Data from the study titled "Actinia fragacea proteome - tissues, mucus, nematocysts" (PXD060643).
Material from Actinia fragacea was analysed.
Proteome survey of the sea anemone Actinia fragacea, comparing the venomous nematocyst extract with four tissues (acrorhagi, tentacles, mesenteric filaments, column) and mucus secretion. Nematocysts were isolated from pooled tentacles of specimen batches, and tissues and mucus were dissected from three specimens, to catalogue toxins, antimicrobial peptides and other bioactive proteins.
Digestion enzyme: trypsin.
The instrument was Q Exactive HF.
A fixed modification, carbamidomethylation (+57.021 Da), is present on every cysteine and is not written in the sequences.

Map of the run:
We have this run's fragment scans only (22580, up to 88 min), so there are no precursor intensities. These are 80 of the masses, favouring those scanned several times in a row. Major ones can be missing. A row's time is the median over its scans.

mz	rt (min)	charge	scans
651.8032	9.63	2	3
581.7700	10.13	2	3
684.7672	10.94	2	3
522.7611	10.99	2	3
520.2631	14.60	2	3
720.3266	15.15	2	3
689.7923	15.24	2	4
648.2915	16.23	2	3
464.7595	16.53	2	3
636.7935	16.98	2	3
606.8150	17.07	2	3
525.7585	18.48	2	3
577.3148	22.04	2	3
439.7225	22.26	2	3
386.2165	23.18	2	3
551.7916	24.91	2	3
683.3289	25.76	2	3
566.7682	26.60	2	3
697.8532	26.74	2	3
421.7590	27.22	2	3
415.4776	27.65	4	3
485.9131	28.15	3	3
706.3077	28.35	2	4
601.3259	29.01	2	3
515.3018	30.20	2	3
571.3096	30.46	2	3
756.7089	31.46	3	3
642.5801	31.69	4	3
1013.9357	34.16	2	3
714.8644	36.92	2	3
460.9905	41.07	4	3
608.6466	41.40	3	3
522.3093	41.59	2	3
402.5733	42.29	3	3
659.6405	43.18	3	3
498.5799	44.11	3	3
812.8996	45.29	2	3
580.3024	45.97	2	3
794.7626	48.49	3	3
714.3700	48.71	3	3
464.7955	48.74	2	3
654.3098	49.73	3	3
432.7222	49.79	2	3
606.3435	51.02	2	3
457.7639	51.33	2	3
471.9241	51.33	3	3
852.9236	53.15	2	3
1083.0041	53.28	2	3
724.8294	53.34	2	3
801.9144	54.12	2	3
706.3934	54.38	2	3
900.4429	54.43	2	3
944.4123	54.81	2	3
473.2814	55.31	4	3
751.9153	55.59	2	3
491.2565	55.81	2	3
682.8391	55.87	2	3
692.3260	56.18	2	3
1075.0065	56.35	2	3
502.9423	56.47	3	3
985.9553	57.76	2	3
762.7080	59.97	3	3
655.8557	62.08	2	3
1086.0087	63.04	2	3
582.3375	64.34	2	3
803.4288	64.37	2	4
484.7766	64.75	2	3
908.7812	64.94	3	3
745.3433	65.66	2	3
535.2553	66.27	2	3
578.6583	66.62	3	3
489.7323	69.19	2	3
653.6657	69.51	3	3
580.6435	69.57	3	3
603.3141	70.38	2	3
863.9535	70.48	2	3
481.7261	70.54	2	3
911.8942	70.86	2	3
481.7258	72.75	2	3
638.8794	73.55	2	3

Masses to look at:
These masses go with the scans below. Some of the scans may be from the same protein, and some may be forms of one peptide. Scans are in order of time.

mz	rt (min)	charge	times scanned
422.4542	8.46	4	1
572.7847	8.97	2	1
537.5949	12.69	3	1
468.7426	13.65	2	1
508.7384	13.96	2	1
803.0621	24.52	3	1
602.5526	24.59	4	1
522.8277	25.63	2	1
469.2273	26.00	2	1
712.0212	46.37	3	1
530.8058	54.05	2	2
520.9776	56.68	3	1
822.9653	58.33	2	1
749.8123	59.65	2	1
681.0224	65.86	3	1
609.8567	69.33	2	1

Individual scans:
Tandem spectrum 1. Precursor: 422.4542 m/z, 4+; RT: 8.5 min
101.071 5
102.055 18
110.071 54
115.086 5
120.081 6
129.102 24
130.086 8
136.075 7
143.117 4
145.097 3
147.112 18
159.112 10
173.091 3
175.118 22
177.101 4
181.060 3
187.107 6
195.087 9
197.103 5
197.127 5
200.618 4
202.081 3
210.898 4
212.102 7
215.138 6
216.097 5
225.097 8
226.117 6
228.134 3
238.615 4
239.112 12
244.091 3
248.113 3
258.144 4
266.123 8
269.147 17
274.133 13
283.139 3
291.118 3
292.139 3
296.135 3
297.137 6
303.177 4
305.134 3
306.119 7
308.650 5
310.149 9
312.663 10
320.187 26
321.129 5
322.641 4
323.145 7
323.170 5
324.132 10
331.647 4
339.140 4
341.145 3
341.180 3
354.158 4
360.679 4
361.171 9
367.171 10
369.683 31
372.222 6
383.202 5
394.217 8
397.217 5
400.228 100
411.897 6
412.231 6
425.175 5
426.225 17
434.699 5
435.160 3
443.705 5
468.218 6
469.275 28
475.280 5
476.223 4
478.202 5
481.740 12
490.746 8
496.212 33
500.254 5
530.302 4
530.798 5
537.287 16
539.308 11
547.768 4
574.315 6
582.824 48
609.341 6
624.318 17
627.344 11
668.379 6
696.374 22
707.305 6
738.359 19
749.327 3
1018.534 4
Ion assignments: 175.118 (y1), 303.177 (y2), 400.228 (y3), 200.618 (y3^2), 537.287 (y4), 269.147 (y4^2), 624.318 (y5), 312.663 (y5^2), 738.359 (y6), 369.683 (y6^2), 426.225 (y7^2), 490.746 (y8^2), 547.768 (y9^2), 173.091 (b2), 310.149 (b3), 367.171 (b4), 496.212 (b5), 297.137 (b6^2), 707.305 (b7), 354.158 (b7^2), 383.202 (y3-17), 360.679 (y6-18^2), 361.171 (y6-17^2), 481.740 (y8-18^2), 292.139 (b3-18), 478.202 (b5-18), 145.097 (a2), 468.218 (a5), 195.087 (int. HG), 197.103 (int. SH-28), 202.081 (int. NS), 212.102 (int. PN), 216.097 (int. NE-28), 225.097 (int. SH), 226.117 (int. PQ), 228.134 (int. LN), 239.112 (int. TH), 244.091 (int. NE), 296.135 (int. THG), 321.129 (int. NSH-18), 339.140 (int. NSH), 341.145 (int. EPN), 425.175 (int. THGE), 101.071 (immonium Q), 102.055 (immonium E), 110.071 (immonium H)
Sequences that fit:
* ATHGEPNELNSHPQR (prob. 0.99)

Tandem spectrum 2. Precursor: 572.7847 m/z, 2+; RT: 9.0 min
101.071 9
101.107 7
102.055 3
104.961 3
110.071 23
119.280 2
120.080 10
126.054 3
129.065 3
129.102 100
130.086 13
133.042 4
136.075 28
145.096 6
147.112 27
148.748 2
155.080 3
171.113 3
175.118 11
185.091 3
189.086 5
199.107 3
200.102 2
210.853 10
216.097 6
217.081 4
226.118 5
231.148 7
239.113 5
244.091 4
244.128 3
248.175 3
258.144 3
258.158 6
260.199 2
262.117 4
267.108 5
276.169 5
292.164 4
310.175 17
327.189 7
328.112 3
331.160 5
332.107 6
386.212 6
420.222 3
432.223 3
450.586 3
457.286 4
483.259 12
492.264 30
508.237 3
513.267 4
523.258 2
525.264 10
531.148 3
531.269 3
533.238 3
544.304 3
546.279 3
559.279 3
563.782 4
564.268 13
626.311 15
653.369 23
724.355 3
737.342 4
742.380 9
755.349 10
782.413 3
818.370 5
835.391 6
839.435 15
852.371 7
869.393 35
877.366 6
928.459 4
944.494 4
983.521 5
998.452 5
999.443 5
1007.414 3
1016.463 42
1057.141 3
Ion assignments: 147.112 (y1), 310.175 (y2), 525.264 (y4), 626.311 (y5), 755.349 (y6), 869.393 (y7), 1016.463 (y8), 276.169 (b2), 835.391 (b7), 998.452 (b8), 129.102 (y1-18), 130.086 (y1-17), 292.164 (y2-18), 420.222 (y3-18), 508.237 (y4-17), 737.342 (y6-18), 852.371 (y7-17), 999.443 (y8-17), 258.158 (b2-18), 818.370 (b7-17), 101.107 (a1), 248.175 (a2), 563.782 (precursor-18^2), 564.268 (precursor-17^2), 101.071 (immonium Q), 102.055 (immonium E), 120.080 (immonium F), 136.075 (immonium Y)
Sequences that fit:
* KFNETSQYK (prob. 0.99)

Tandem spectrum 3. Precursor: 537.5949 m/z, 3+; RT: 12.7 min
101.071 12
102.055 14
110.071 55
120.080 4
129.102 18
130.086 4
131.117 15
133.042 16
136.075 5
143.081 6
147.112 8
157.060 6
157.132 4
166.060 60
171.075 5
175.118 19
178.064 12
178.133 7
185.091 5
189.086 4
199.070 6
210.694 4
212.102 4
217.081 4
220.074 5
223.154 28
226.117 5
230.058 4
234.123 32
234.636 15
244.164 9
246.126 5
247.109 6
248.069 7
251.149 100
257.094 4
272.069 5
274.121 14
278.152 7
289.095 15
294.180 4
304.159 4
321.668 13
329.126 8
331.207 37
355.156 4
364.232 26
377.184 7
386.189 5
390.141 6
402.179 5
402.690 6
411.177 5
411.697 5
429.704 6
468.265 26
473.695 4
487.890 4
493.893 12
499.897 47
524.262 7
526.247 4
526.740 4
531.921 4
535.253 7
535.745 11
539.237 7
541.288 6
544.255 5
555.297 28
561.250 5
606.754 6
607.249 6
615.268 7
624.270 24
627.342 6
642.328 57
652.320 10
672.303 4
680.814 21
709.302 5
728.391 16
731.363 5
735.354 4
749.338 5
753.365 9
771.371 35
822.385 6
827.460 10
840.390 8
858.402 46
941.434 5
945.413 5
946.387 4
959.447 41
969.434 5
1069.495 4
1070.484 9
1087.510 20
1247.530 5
Ion assignments: 175.118 (y1), 331.207 (y3), 468.265 (y4), 234.636 (y4^2), 555.297 (y5), 278.152 (y5^2), 642.328 (y6), 321.668 (y6^2), 771.371 (y7), 386.189 (y7^2), 858.402 (y8), 429.704 (y8^2), 959.447 (y9), 1087.510 (y10), 544.255 (y10^2), 1247.530 (y11), 624.270 (y11^2), 680.814 (y12^2), 749.338 (y13^2), 499.897 (y13^3), 251.149 (b2), 364.232 (b3), 524.262 (b4), 652.320 (b5), 753.365 (b6), 377.184 (b6^2), 840.390 (b7), 969.434 (b8), 941.434 (y9-18), 1069.495 (y10-18), 1070.484 (y10-17), 535.253 (y10-18^2), 535.745 (y10-17^2), 615.268 (y11-18^2), 672.303 (y12-17^2), 735.354 (b6-18), 822.385 (b7-18), 411.697 (b7-18^2), 223.154 (a2), 531.921 (precursor-17^3), 171.075 (int. TS-18), 189.086 (int. TS), 199.070 (int. SE-18), 217.081 (int. SE), 246.126 (int. LC-28), 274.121 (int. LC), 289.095 (int. CQ), 390.141 (int. CQT), 402.179 (int. LCQ), 411.177 (int. HLC), 539.237 (int. HLCQ), 101.071 (immonium Q), 102.055 (immonium E), 110.071 (immonium H), 133.042 (immonium C(cam))
Sequences that fit:
* IHLCQTSESSHGVR (prob. 0.99)

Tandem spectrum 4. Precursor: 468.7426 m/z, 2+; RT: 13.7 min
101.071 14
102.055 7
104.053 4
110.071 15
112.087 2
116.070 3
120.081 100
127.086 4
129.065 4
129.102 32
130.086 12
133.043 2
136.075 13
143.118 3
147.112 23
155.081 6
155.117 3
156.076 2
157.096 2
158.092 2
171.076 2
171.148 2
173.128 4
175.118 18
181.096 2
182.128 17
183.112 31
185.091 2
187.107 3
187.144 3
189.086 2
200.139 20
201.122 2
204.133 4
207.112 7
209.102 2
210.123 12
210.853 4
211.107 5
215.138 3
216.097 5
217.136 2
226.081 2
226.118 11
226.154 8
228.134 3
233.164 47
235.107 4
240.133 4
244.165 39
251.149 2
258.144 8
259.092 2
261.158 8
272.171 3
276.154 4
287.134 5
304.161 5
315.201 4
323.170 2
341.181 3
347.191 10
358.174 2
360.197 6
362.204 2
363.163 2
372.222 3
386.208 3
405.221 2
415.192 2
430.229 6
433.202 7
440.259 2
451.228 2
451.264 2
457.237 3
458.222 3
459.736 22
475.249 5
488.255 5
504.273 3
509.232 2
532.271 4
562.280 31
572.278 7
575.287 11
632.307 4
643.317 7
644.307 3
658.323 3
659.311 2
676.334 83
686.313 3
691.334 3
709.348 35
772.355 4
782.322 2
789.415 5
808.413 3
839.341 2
Ion assignments: 147.112 (y1), 276.154 (y2), 347.191 (y3), 475.249 (y4), 562.280 (y5), 709.348 (y6), 808.413 (y7), 228.134 (b2), 129.102 (y1-18), 130.086 (y1-17), 258.144 (y2-18), 457.237 (y4-18), 458.222 (y4-17), 691.334 (y6-18), 210.123 (b2-18), 211.107 (b2-17), 358.174 (b3-17), 572.278 (b5-18), 643.317 (b6-18), 644.307 (b6-17), 772.355 (b7-18), 101.071 (a1), 200.139 (a2), 459.736 (precursor-18^2), 287.134 (int. SQA), 363.163 (int. FSQ), 102.055 (immonium E), 120.081 (immonium F)
Sequences that fit:
* QVFSQAEK (prob. 0.99)

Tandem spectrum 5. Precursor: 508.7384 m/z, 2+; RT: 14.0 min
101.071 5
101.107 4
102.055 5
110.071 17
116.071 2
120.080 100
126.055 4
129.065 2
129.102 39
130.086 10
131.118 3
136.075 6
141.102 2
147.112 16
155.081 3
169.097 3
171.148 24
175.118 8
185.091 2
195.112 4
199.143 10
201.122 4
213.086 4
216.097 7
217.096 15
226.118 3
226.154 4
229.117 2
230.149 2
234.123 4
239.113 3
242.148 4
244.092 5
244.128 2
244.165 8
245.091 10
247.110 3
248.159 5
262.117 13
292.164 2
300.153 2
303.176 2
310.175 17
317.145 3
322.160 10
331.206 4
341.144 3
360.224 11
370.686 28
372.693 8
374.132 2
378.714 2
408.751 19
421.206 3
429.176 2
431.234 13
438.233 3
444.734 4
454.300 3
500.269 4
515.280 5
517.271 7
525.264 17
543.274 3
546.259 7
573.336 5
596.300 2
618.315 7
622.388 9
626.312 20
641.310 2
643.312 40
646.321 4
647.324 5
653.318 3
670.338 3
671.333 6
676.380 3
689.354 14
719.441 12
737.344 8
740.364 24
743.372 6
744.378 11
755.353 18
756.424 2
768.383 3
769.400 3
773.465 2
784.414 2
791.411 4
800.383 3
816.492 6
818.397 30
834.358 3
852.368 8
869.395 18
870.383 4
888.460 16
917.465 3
Compared with scan 2, the neutral mass is about 128.09 Da lighter. Recurring here: scan 2's y1, y2, y4, y5, y6 and y7.
Ion assignments: 147.112 (y1), 310.175 (y2), 438.233 (y3), 525.264 (y4), 626.312 (y5), 755.353 (y6), 869.395 (y7), 262.117 (b2), 129.102 (y1-18), 130.086 (y1-17), 292.164 (y2-18), 421.206 (y3-17), 737.344 (y6-18), 245.091 (b2-17), 374.132 (b3-17), 234.123 (a2), 317.145 (int. TSQ), 101.071 (immonium Q), 101.107 (immonium K), 102.055 (immonium E), 120.080 (immonium F), 136.075 (immonium Y)
Sequences that fit:
* FNETSQYK (prob. 0.99)
Probably co-isolated: KAPPPAPLPK (2+), giving 244.165 (y2), 454.300 (y4), 622.388 (y6), 719.441 (y7), 816.492 (y8)

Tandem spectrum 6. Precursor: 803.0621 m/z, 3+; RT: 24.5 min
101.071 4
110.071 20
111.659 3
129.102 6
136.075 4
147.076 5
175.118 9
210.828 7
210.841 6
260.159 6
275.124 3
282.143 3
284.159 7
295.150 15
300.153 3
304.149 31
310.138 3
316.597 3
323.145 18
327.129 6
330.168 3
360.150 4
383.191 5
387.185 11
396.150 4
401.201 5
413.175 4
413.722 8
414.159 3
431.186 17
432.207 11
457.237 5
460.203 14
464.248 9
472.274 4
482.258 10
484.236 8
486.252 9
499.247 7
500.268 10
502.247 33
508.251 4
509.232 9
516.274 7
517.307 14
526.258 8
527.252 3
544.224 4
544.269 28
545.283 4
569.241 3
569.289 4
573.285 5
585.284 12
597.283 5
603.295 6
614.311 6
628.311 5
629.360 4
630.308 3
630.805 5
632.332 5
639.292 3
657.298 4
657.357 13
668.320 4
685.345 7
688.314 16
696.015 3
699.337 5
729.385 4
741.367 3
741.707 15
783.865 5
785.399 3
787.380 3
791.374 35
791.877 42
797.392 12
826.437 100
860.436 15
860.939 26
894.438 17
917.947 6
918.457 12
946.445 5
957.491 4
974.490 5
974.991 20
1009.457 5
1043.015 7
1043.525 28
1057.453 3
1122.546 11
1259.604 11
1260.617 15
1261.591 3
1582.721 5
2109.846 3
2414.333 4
Ion assignments: 175.118 (y1), 517.307 (y5), 632.332 (y6), 729.385 (y7), 826.437 (y8), 413.722 (y8^2), 860.436 (y16^2), 917.947 (y17^2), 974.490 (y18^2), 1043.015 (y19^2), 741.367 (y20^3), 323.145 (b4), 460.203 (b5), 573.285 (b6), 688.314 (b7), 401.201 (b8^2), 957.491 (b9), 628.311 (b12^2), 791.374 (b15^2), 668.320 (b13-17^2), 295.150 (a4), 432.207 (a5), 797.392 (precursor-17^3), 310.138 (int. DPP), 327.129 (int. PND), 387.185 (int. DVTA), 413.175 (int. SNPN), 484.236 (int. PDVTA), 110.071 (immonium H), 791.877 (b15^2+i), 860.939 (y16^2+i), 918.457 (y17^2+i)
Sequences that fit:
* GGAHHLDLRPSNPNDPPDVTAAR (prob. 0.90)

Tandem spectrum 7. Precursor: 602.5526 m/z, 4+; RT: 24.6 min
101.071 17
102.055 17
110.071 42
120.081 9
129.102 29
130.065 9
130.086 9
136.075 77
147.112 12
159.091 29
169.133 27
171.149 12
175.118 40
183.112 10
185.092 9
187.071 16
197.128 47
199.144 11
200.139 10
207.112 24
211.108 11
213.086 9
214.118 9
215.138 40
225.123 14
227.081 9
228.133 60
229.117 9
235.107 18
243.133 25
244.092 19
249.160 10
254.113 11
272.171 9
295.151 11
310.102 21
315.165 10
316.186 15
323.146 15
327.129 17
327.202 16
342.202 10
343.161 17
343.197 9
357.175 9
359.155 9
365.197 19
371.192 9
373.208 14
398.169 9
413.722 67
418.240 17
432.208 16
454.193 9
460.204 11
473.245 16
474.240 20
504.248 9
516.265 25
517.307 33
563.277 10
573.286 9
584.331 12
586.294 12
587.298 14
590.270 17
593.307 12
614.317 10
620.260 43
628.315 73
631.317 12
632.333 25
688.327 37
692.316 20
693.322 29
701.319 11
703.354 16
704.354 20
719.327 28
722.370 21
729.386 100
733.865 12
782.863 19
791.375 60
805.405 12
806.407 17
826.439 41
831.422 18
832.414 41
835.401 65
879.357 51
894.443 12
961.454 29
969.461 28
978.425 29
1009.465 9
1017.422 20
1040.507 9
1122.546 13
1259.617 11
The same neutral mass as scan 6, in a different charge state and at about the same time. Shared peaks include that scan's b12^2, b15^2, y1, y5, y6, y7, y8 and y8^2.
Ion assignments: 175.118 (y1), 418.240 (y4), 517.307 (y5), 632.333 (y6), 729.386 (y7), 365.197 (y7^2), 826.439 (y8), 413.722 (y8^2), 323.146 (b4), 460.204 (b5), 573.286 (b6), 628.315 (b12^2), 733.865 (b14^2), 791.375 (b15^2), 614.317 (y6-18), 782.863 (b15-17^2), 295.151 (a4), 432.208 (a5), 327.129 (int. PND), 342.202 (int. LDL), 343.197 (int. VTAA), 110.071 (immonium H)
Sequences that fit:
* GGAHHLDLRPSNPNDPPDVTAAR (prob. 0.99)

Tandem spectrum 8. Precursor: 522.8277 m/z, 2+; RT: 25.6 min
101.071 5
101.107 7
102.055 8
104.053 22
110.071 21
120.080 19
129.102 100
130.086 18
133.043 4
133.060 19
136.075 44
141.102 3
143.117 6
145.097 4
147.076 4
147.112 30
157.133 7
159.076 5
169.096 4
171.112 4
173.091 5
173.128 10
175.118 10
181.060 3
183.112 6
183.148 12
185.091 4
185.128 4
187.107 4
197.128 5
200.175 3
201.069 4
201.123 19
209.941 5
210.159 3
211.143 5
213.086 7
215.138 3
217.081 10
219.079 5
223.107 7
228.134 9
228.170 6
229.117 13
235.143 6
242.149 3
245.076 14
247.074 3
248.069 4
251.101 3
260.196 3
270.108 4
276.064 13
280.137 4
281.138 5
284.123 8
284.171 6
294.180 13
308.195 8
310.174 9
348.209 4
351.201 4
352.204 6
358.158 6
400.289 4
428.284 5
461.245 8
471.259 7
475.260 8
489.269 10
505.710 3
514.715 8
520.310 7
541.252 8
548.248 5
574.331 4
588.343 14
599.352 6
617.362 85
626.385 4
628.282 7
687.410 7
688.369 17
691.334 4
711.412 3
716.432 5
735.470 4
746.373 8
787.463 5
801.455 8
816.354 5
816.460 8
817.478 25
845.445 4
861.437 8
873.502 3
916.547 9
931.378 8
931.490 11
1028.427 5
Ion assignments: 147.112 (y1), 310.174 (y2), 520.310 (y4), 617.362 (y5), 716.432 (y6), 817.478 (y7), 916.547 (y8), 228.170 (b2), 428.284 (b4), 735.470 (b7), 129.102 (y1-18), 130.086 (y1-17), 210.159 (b2-18), 211.143 (b2-17), 101.107 (a1), 200.175 (a2), 400.289 (a4), 294.180 (int. VPP), 308.195 (int. PPL), 471.259 (int. PPLY), 136.075 (immonium Y)
Sequences that fit:
* KVTVPPLYK (prob. 0.99)
Probably co-isolated: DCVYPDGMSPCHK (3+), giving 276.064 (b2), 284.171 (y2), 541.252 (y4), 628.282 (y5), 931.378 (y8), 1028.427 (y9)

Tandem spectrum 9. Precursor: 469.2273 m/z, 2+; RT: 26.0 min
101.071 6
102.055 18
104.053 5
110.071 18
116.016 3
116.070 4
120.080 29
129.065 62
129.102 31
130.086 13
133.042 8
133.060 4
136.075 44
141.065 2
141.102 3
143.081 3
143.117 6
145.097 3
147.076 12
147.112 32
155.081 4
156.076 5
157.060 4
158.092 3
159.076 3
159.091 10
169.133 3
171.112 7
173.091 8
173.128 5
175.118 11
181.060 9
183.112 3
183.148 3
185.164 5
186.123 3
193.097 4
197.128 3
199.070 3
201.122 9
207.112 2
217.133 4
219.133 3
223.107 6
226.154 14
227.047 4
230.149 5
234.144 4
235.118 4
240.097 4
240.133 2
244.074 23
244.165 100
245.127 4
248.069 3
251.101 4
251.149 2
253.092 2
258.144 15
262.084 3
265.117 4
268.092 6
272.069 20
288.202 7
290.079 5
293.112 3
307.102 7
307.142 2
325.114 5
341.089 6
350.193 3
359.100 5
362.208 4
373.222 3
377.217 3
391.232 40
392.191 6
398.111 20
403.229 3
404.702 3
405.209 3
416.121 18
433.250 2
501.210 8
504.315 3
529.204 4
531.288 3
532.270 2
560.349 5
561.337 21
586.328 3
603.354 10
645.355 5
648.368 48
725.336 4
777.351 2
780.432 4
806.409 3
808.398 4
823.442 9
Ion assignments: 147.112 (y1), 244.165 (y2), 391.232 (y3), 504.315 (y4), 561.337 (y5), 648.368 (y6), 808.398 (y7), 404.702 (y7^2), 290.079 (b2), 129.102 (y1-18), 130.086 (y1-17), 226.154 (y2-18), 373.222 (y3-18), 272.069 (b2-18), 359.100 (b3-18), 416.121 (b4-18), 529.204 (b5-18), 102.055 (a1), 262.084 (a2), 240.133 (int. SGI-18), 258.144 (int. SGI), 405.209 (int. SGIF), 120.080 (immonium F), 133.042 (immonium C(cam))
Sequences that fit:
* ECSGIFPK (prob. 0.99)

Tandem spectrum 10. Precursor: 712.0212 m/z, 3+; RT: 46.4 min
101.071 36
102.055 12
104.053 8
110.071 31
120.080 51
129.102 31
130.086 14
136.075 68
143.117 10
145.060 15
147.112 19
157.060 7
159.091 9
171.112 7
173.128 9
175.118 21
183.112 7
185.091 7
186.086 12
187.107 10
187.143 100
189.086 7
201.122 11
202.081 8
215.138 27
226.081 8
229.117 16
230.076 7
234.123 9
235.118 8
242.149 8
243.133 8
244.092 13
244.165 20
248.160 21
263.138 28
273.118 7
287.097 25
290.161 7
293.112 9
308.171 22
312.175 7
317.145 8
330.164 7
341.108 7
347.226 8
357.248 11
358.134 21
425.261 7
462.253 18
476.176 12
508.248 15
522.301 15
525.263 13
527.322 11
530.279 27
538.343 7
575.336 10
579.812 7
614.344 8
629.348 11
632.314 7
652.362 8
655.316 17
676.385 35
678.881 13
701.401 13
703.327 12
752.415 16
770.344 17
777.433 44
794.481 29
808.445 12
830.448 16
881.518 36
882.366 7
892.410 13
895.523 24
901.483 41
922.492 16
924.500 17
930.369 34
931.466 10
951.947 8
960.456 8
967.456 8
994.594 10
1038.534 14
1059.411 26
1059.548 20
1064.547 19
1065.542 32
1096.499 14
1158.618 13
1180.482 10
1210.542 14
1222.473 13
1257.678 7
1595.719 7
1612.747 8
Ion assignments: 147.112 (y1), 525.263 (y4), 263.138 (y4^2), 808.445 (y7), 922.492 (y8), 1059.548 (y9), 530.279 (y9^2), 1158.618 (y10), 579.812 (y10^2), 1257.678 (y11), 629.348 (y11^2), 678.881 (y12^2), 752.415 (y13^2), 931.466 (y16^2), 145.060 (b2), 273.118 (b3), 129.102 (y1-18), 130.086 (y1-17), 358.134 (int. QDN), 101.071 (immonium Q), 102.055 (immonium E), 110.071 (immonium H), 120.080 (immonium F), 136.075 (immonium Y)
Sequences that fit:
* SGQDNEFVVVHNGIITNYK (prob. 0.99)

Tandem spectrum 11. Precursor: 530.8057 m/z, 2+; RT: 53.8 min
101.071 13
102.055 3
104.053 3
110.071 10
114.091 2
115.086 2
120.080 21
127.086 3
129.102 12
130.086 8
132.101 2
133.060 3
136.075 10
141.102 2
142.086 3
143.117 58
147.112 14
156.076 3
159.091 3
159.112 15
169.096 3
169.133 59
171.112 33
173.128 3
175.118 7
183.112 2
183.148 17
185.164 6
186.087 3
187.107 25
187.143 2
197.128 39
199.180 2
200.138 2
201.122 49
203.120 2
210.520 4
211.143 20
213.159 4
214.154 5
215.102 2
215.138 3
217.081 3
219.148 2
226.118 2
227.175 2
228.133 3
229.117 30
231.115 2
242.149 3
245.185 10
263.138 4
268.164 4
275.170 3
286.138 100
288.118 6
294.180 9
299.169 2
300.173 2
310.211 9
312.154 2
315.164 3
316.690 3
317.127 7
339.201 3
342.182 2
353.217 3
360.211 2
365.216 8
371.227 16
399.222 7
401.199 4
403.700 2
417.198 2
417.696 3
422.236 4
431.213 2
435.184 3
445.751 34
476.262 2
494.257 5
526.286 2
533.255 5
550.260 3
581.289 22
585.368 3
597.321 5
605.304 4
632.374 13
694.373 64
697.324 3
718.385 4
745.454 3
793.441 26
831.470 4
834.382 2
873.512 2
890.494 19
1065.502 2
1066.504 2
Ion assignments: 147.112 (y1), 294.180 (y2), 365.216 (y3), 494.257 (y4), 581.289 (y5), 694.373 (y6), 793.441 (y7), 890.494 (y8), 445.751 (y8^2), 171.112 (b2), 268.164 (b3), 129.102 (y1-18), 130.086 (y1-17), 143.117 (a2), 288.118 (int. SEA), 310.211 (int. LPV), 401.199 (int. ISEA), 435.184 (int. SEAF), 526.286 (int. PVISE), 597.321 (int. PVISEA), 102.055 (immonium E), 120.080 (immonium F)
Sequences that fit:
* GLPVISEAFK (prob. 0.99)

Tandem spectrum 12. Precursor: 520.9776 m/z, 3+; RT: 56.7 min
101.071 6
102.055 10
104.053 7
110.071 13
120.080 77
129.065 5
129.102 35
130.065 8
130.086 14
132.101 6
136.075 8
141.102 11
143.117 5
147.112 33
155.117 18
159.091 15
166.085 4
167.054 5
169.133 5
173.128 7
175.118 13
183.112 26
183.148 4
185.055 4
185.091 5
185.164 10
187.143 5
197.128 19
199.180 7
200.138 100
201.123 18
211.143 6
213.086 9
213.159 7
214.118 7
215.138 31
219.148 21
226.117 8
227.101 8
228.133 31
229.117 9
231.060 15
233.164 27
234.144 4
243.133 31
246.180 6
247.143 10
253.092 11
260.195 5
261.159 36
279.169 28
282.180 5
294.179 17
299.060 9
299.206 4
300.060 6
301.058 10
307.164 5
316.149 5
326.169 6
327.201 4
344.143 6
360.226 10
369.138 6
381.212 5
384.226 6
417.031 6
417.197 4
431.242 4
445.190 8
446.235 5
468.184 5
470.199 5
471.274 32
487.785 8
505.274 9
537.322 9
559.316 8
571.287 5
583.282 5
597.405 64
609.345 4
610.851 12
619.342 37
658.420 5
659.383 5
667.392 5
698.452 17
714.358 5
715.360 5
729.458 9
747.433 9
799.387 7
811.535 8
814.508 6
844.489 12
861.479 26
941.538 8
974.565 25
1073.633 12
Ion assignments: 147.112 (y1), 294.179 (y2), 197.128 (y3^2), 619.342 (y5), 747.433 (y6), 861.479 (y7), 431.242 (y7^2), 974.565 (y8), 487.785 (y8^2), 1073.633 (y9), 537.322 (y9^2), 610.851 (y10^2), 667.392 (y11^2), 228.133 (b2), 129.102 (y1-18), 130.086 (y1-17), 200.138 (a2), 326.169 (int. PEV), 327.201 (int. VIN), 360.226 (int. LFV), 102.055 (immonium E), 120.080 (immonium F)
Sequences that fit:
* NILFVINKPEVFK (prob. 0.99)

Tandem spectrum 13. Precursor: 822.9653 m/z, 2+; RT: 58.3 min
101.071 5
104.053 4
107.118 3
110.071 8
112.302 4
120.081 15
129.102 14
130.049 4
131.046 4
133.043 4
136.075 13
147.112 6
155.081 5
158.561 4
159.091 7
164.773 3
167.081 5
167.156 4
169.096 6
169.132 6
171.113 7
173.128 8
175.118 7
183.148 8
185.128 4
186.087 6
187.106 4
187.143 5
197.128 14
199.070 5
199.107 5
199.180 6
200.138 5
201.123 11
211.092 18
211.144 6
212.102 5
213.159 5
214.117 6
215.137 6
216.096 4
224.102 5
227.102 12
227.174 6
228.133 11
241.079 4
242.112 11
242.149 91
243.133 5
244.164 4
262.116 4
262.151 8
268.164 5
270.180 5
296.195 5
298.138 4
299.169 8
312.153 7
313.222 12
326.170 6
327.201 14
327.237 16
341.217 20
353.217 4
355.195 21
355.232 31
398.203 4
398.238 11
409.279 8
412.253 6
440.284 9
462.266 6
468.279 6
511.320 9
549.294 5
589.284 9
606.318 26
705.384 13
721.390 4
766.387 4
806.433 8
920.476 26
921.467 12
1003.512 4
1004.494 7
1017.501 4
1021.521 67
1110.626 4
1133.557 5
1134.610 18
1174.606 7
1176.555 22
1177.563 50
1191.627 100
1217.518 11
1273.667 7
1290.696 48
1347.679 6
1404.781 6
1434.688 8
Ion assignments: 175.118 (y1), 262.151 (y2), 462.266 (y4), 549.294 (y5), 606.318 (y6), 705.384 (y7), 806.433 (y8), 920.476 (y9), 1021.521 (y10), 1134.610 (y11), 1191.627 (y12), 1290.696 (y13), 242.149 (b3), 355.232 (b4), 511.320 (b6), 1003.512 (y10-18), 1004.494 (y10-17), 1174.606 (y12-17), 1273.667 (y13-17), 101.071 (a2), 327.237 (a4), 171.113 (int. GI), 173.128 (int. TV-28), 185.128 (int. AL), 187.143 (int. IT-28), 197.128 (int. IT-18), 199.180 (int. LI-28), 201.123 (int. TV), 213.159 (int. IV), 215.137 (int. IT), 216.096 (int. TN), 227.174 (int. LI), 270.180 (int. IVG)
Sequences that fit:
* GALIVGITNTVGSSISR (prob. 0.99)

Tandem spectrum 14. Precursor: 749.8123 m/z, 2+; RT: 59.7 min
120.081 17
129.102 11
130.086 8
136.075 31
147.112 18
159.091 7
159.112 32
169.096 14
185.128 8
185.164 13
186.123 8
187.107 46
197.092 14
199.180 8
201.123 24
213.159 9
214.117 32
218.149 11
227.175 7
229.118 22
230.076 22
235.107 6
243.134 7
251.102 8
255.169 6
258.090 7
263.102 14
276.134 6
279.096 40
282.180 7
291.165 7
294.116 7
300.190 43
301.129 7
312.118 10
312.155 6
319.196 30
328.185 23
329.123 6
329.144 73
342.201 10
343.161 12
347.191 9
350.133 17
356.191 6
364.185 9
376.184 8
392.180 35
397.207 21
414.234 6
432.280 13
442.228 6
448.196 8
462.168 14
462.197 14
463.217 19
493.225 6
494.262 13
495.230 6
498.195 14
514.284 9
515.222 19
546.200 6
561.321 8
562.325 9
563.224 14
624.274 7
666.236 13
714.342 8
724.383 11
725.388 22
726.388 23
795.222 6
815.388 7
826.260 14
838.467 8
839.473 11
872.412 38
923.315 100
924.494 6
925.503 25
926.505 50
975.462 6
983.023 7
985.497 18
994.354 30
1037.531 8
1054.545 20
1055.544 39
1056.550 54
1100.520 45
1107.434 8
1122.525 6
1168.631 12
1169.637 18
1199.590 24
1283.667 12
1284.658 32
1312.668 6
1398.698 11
Ion assignments: -
Sequences that fit: unknown

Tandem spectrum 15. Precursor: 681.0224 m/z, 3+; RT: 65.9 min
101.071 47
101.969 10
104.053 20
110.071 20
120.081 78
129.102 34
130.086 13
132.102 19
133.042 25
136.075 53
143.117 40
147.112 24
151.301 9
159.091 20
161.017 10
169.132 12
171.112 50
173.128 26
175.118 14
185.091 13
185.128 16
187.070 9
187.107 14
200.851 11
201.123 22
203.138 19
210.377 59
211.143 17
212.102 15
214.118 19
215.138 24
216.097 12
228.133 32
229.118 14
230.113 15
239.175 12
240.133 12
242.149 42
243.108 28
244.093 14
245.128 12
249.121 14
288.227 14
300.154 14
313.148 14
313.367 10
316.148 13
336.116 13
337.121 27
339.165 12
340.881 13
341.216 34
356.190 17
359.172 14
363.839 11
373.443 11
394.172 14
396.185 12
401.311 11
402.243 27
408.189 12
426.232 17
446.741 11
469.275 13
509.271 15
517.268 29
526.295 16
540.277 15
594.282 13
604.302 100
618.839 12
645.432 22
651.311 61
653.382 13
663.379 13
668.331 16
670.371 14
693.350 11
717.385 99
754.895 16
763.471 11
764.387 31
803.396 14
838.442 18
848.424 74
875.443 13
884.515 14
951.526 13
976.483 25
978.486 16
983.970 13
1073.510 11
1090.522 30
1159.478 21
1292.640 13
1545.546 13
Ion assignments: 175.118 (y1), 402.243 (y3), 517.268 (y4), 604.302 (y5), 717.385 (y6), 848.424 (y7), 976.483 (y8), 1090.522 (y9), 171.112 (b2), 526.295 (b5), 838.442 (b8), 951.526 (b9), 509.271 (b5-17), 693.350 (b7-17), 143.117 (a2), 313.148 (int. PSQ), 316.148 (int. LSD), 341.216 (int. VLQ), 356.190 (int. LQN), 426.232 (int. PSQI), 540.277 (int. PSQIN), 668.331 (int. PSQINQ), 101.071 (immonium Q), 104.053 (immonium M)
Sequences that fit:
* AVLQNPSQINQMLSDLNR (prob. 0.99)

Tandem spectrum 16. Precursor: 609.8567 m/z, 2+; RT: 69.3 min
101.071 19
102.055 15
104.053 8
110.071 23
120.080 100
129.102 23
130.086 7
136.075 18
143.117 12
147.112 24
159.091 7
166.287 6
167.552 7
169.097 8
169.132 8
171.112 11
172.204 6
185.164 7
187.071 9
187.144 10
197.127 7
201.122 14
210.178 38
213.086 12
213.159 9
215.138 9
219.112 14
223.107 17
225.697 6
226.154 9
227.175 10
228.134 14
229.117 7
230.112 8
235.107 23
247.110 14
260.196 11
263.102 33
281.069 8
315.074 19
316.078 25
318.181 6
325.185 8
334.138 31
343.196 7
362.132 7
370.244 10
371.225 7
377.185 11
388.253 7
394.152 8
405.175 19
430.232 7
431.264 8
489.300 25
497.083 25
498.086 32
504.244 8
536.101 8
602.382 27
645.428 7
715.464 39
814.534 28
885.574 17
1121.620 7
Ion assignments: 147.112 (y1), 260.196 (y2), 388.253 (y3), 489.300 (y4), 602.382 (y5), 715.464 (y6), 814.534 (y7), 885.574 (y8), 187.071 (b2), 334.138 (b3), 405.175 (b4), 504.244 (b5), 129.102 (y1-18), 130.086 (y1-17), 370.244 (y3-18), 371.225 (y3-17), 318.181 (int. FAV), 325.185 (int. LTQ-18), 343.196 (int. LTQ), 431.264 (int. FAVL), 101.071 (immonium Q), 120.080 (immonium F)
Sequences that fit:
* ADFAVLLTQLK (prob. 0.99)

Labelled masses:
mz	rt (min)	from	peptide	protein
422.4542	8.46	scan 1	ATHGEPNELNSHPQR	glutamine--fructose-6-phosphate transaminase (isomerizing) (A0A6P8IAX9)
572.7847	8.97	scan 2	KFNETSQYK	Leucine zipper transcription factor-like protein 1 (A0A6P8IBW7)
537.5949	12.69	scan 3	IHLCQTSESSHGVR	NADH dehydrogenase [ubiquinone] 1 alpha subcomplex subunit 2 (A0A6P8J2N4)
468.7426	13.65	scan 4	QVFSQAEK	Leucine zipper transcription factor-like protein 1 (A0A6P8IBW7)
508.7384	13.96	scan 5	FNETSQYK	Leucine zipper transcription factor-like protein 1 (A0A6P8IBW7)
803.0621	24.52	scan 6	GGAHHLDLRPSNPNDPPDVTAAR	Dipeptidyl peptidase 2-like (A0A6P8ILP8)
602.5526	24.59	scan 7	GGAHHLDLRPSNPNDPPDVTAAR	Dipeptidyl peptidase 2-like (A0A6P8ILP8)
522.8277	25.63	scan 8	KVTVPPLYK	60S ribosomal protein L18a (A0A6P8IIP3)
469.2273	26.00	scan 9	ECSGIFPK	NADH dehydrogenase [ubiquinone] 1 alpha subcomplex subunit 2 (A0A6P8J2N4)
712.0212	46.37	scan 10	SGQDNEFVVVHNGIITNYK	glutamine--fructose-6-phosphate transaminase (isomerizing) (A0A6P8IAX9)
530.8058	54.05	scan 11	GLPVISEAFK	Dipeptidyl peptidase 2-like (A0A6P8ILP8)
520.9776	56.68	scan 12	NILFVINKPEVFK	Nascent polypeptide-associated complex subunit alpha-like (A0A6P8ICY4)
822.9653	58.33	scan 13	GALIVGITNTVGSSISR	glutamine--fructose-6-phosphate transaminase (isomerizing) (A0A6P8IAX9)
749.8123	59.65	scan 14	unlabelled	-
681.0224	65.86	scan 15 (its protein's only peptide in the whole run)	AVLQNPSQINQMLSDLNR	DNA-binding protein RFX2-like isoform X1 (A0A6P8HPP2) (rests on one peptide)
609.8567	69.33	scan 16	ADFAVLLTQLK	Dipeptidyl peptidase 2-like (A0A6P8ILP8)

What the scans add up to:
- Scans 1, 10 and 13: 3 peptides of glutamine--fructose-6-phosphate transaminase (isomerizing) (LOC116298194, A0A6P8IAX9, Actinia tenebrosa). These scans cover residues 89-122 and 444-460 of its 685 residues.
- Scans 2, 4 and 5: 3 peptides of Leucine zipper transcription factor-like protein 1 (LOC116298142, A0A6P8IBW7, Actinia tenebrosa). These scans cover residues 85-92 and 268-276 of its 303 residues.
- Scans 3 and 9: 2 peptides of NADH dehydrogenase [ubiquinone] 1 alpha subcomplex subunit 2 (LOC116307699, A0A6P8J2N4, Actinia tenebrosa). These scans cover residues 18-31 and 54-61 of its 97 residues.
- Scans 6, 7, 11 and 16: 3 peptides of Dipeptidyl peptidase 2-like (LOC116302681, A0A6P8ILP8, Actinia tenebrosa). These scans cover residues 127-137, 228-237 and 434-456 of its 468 residues.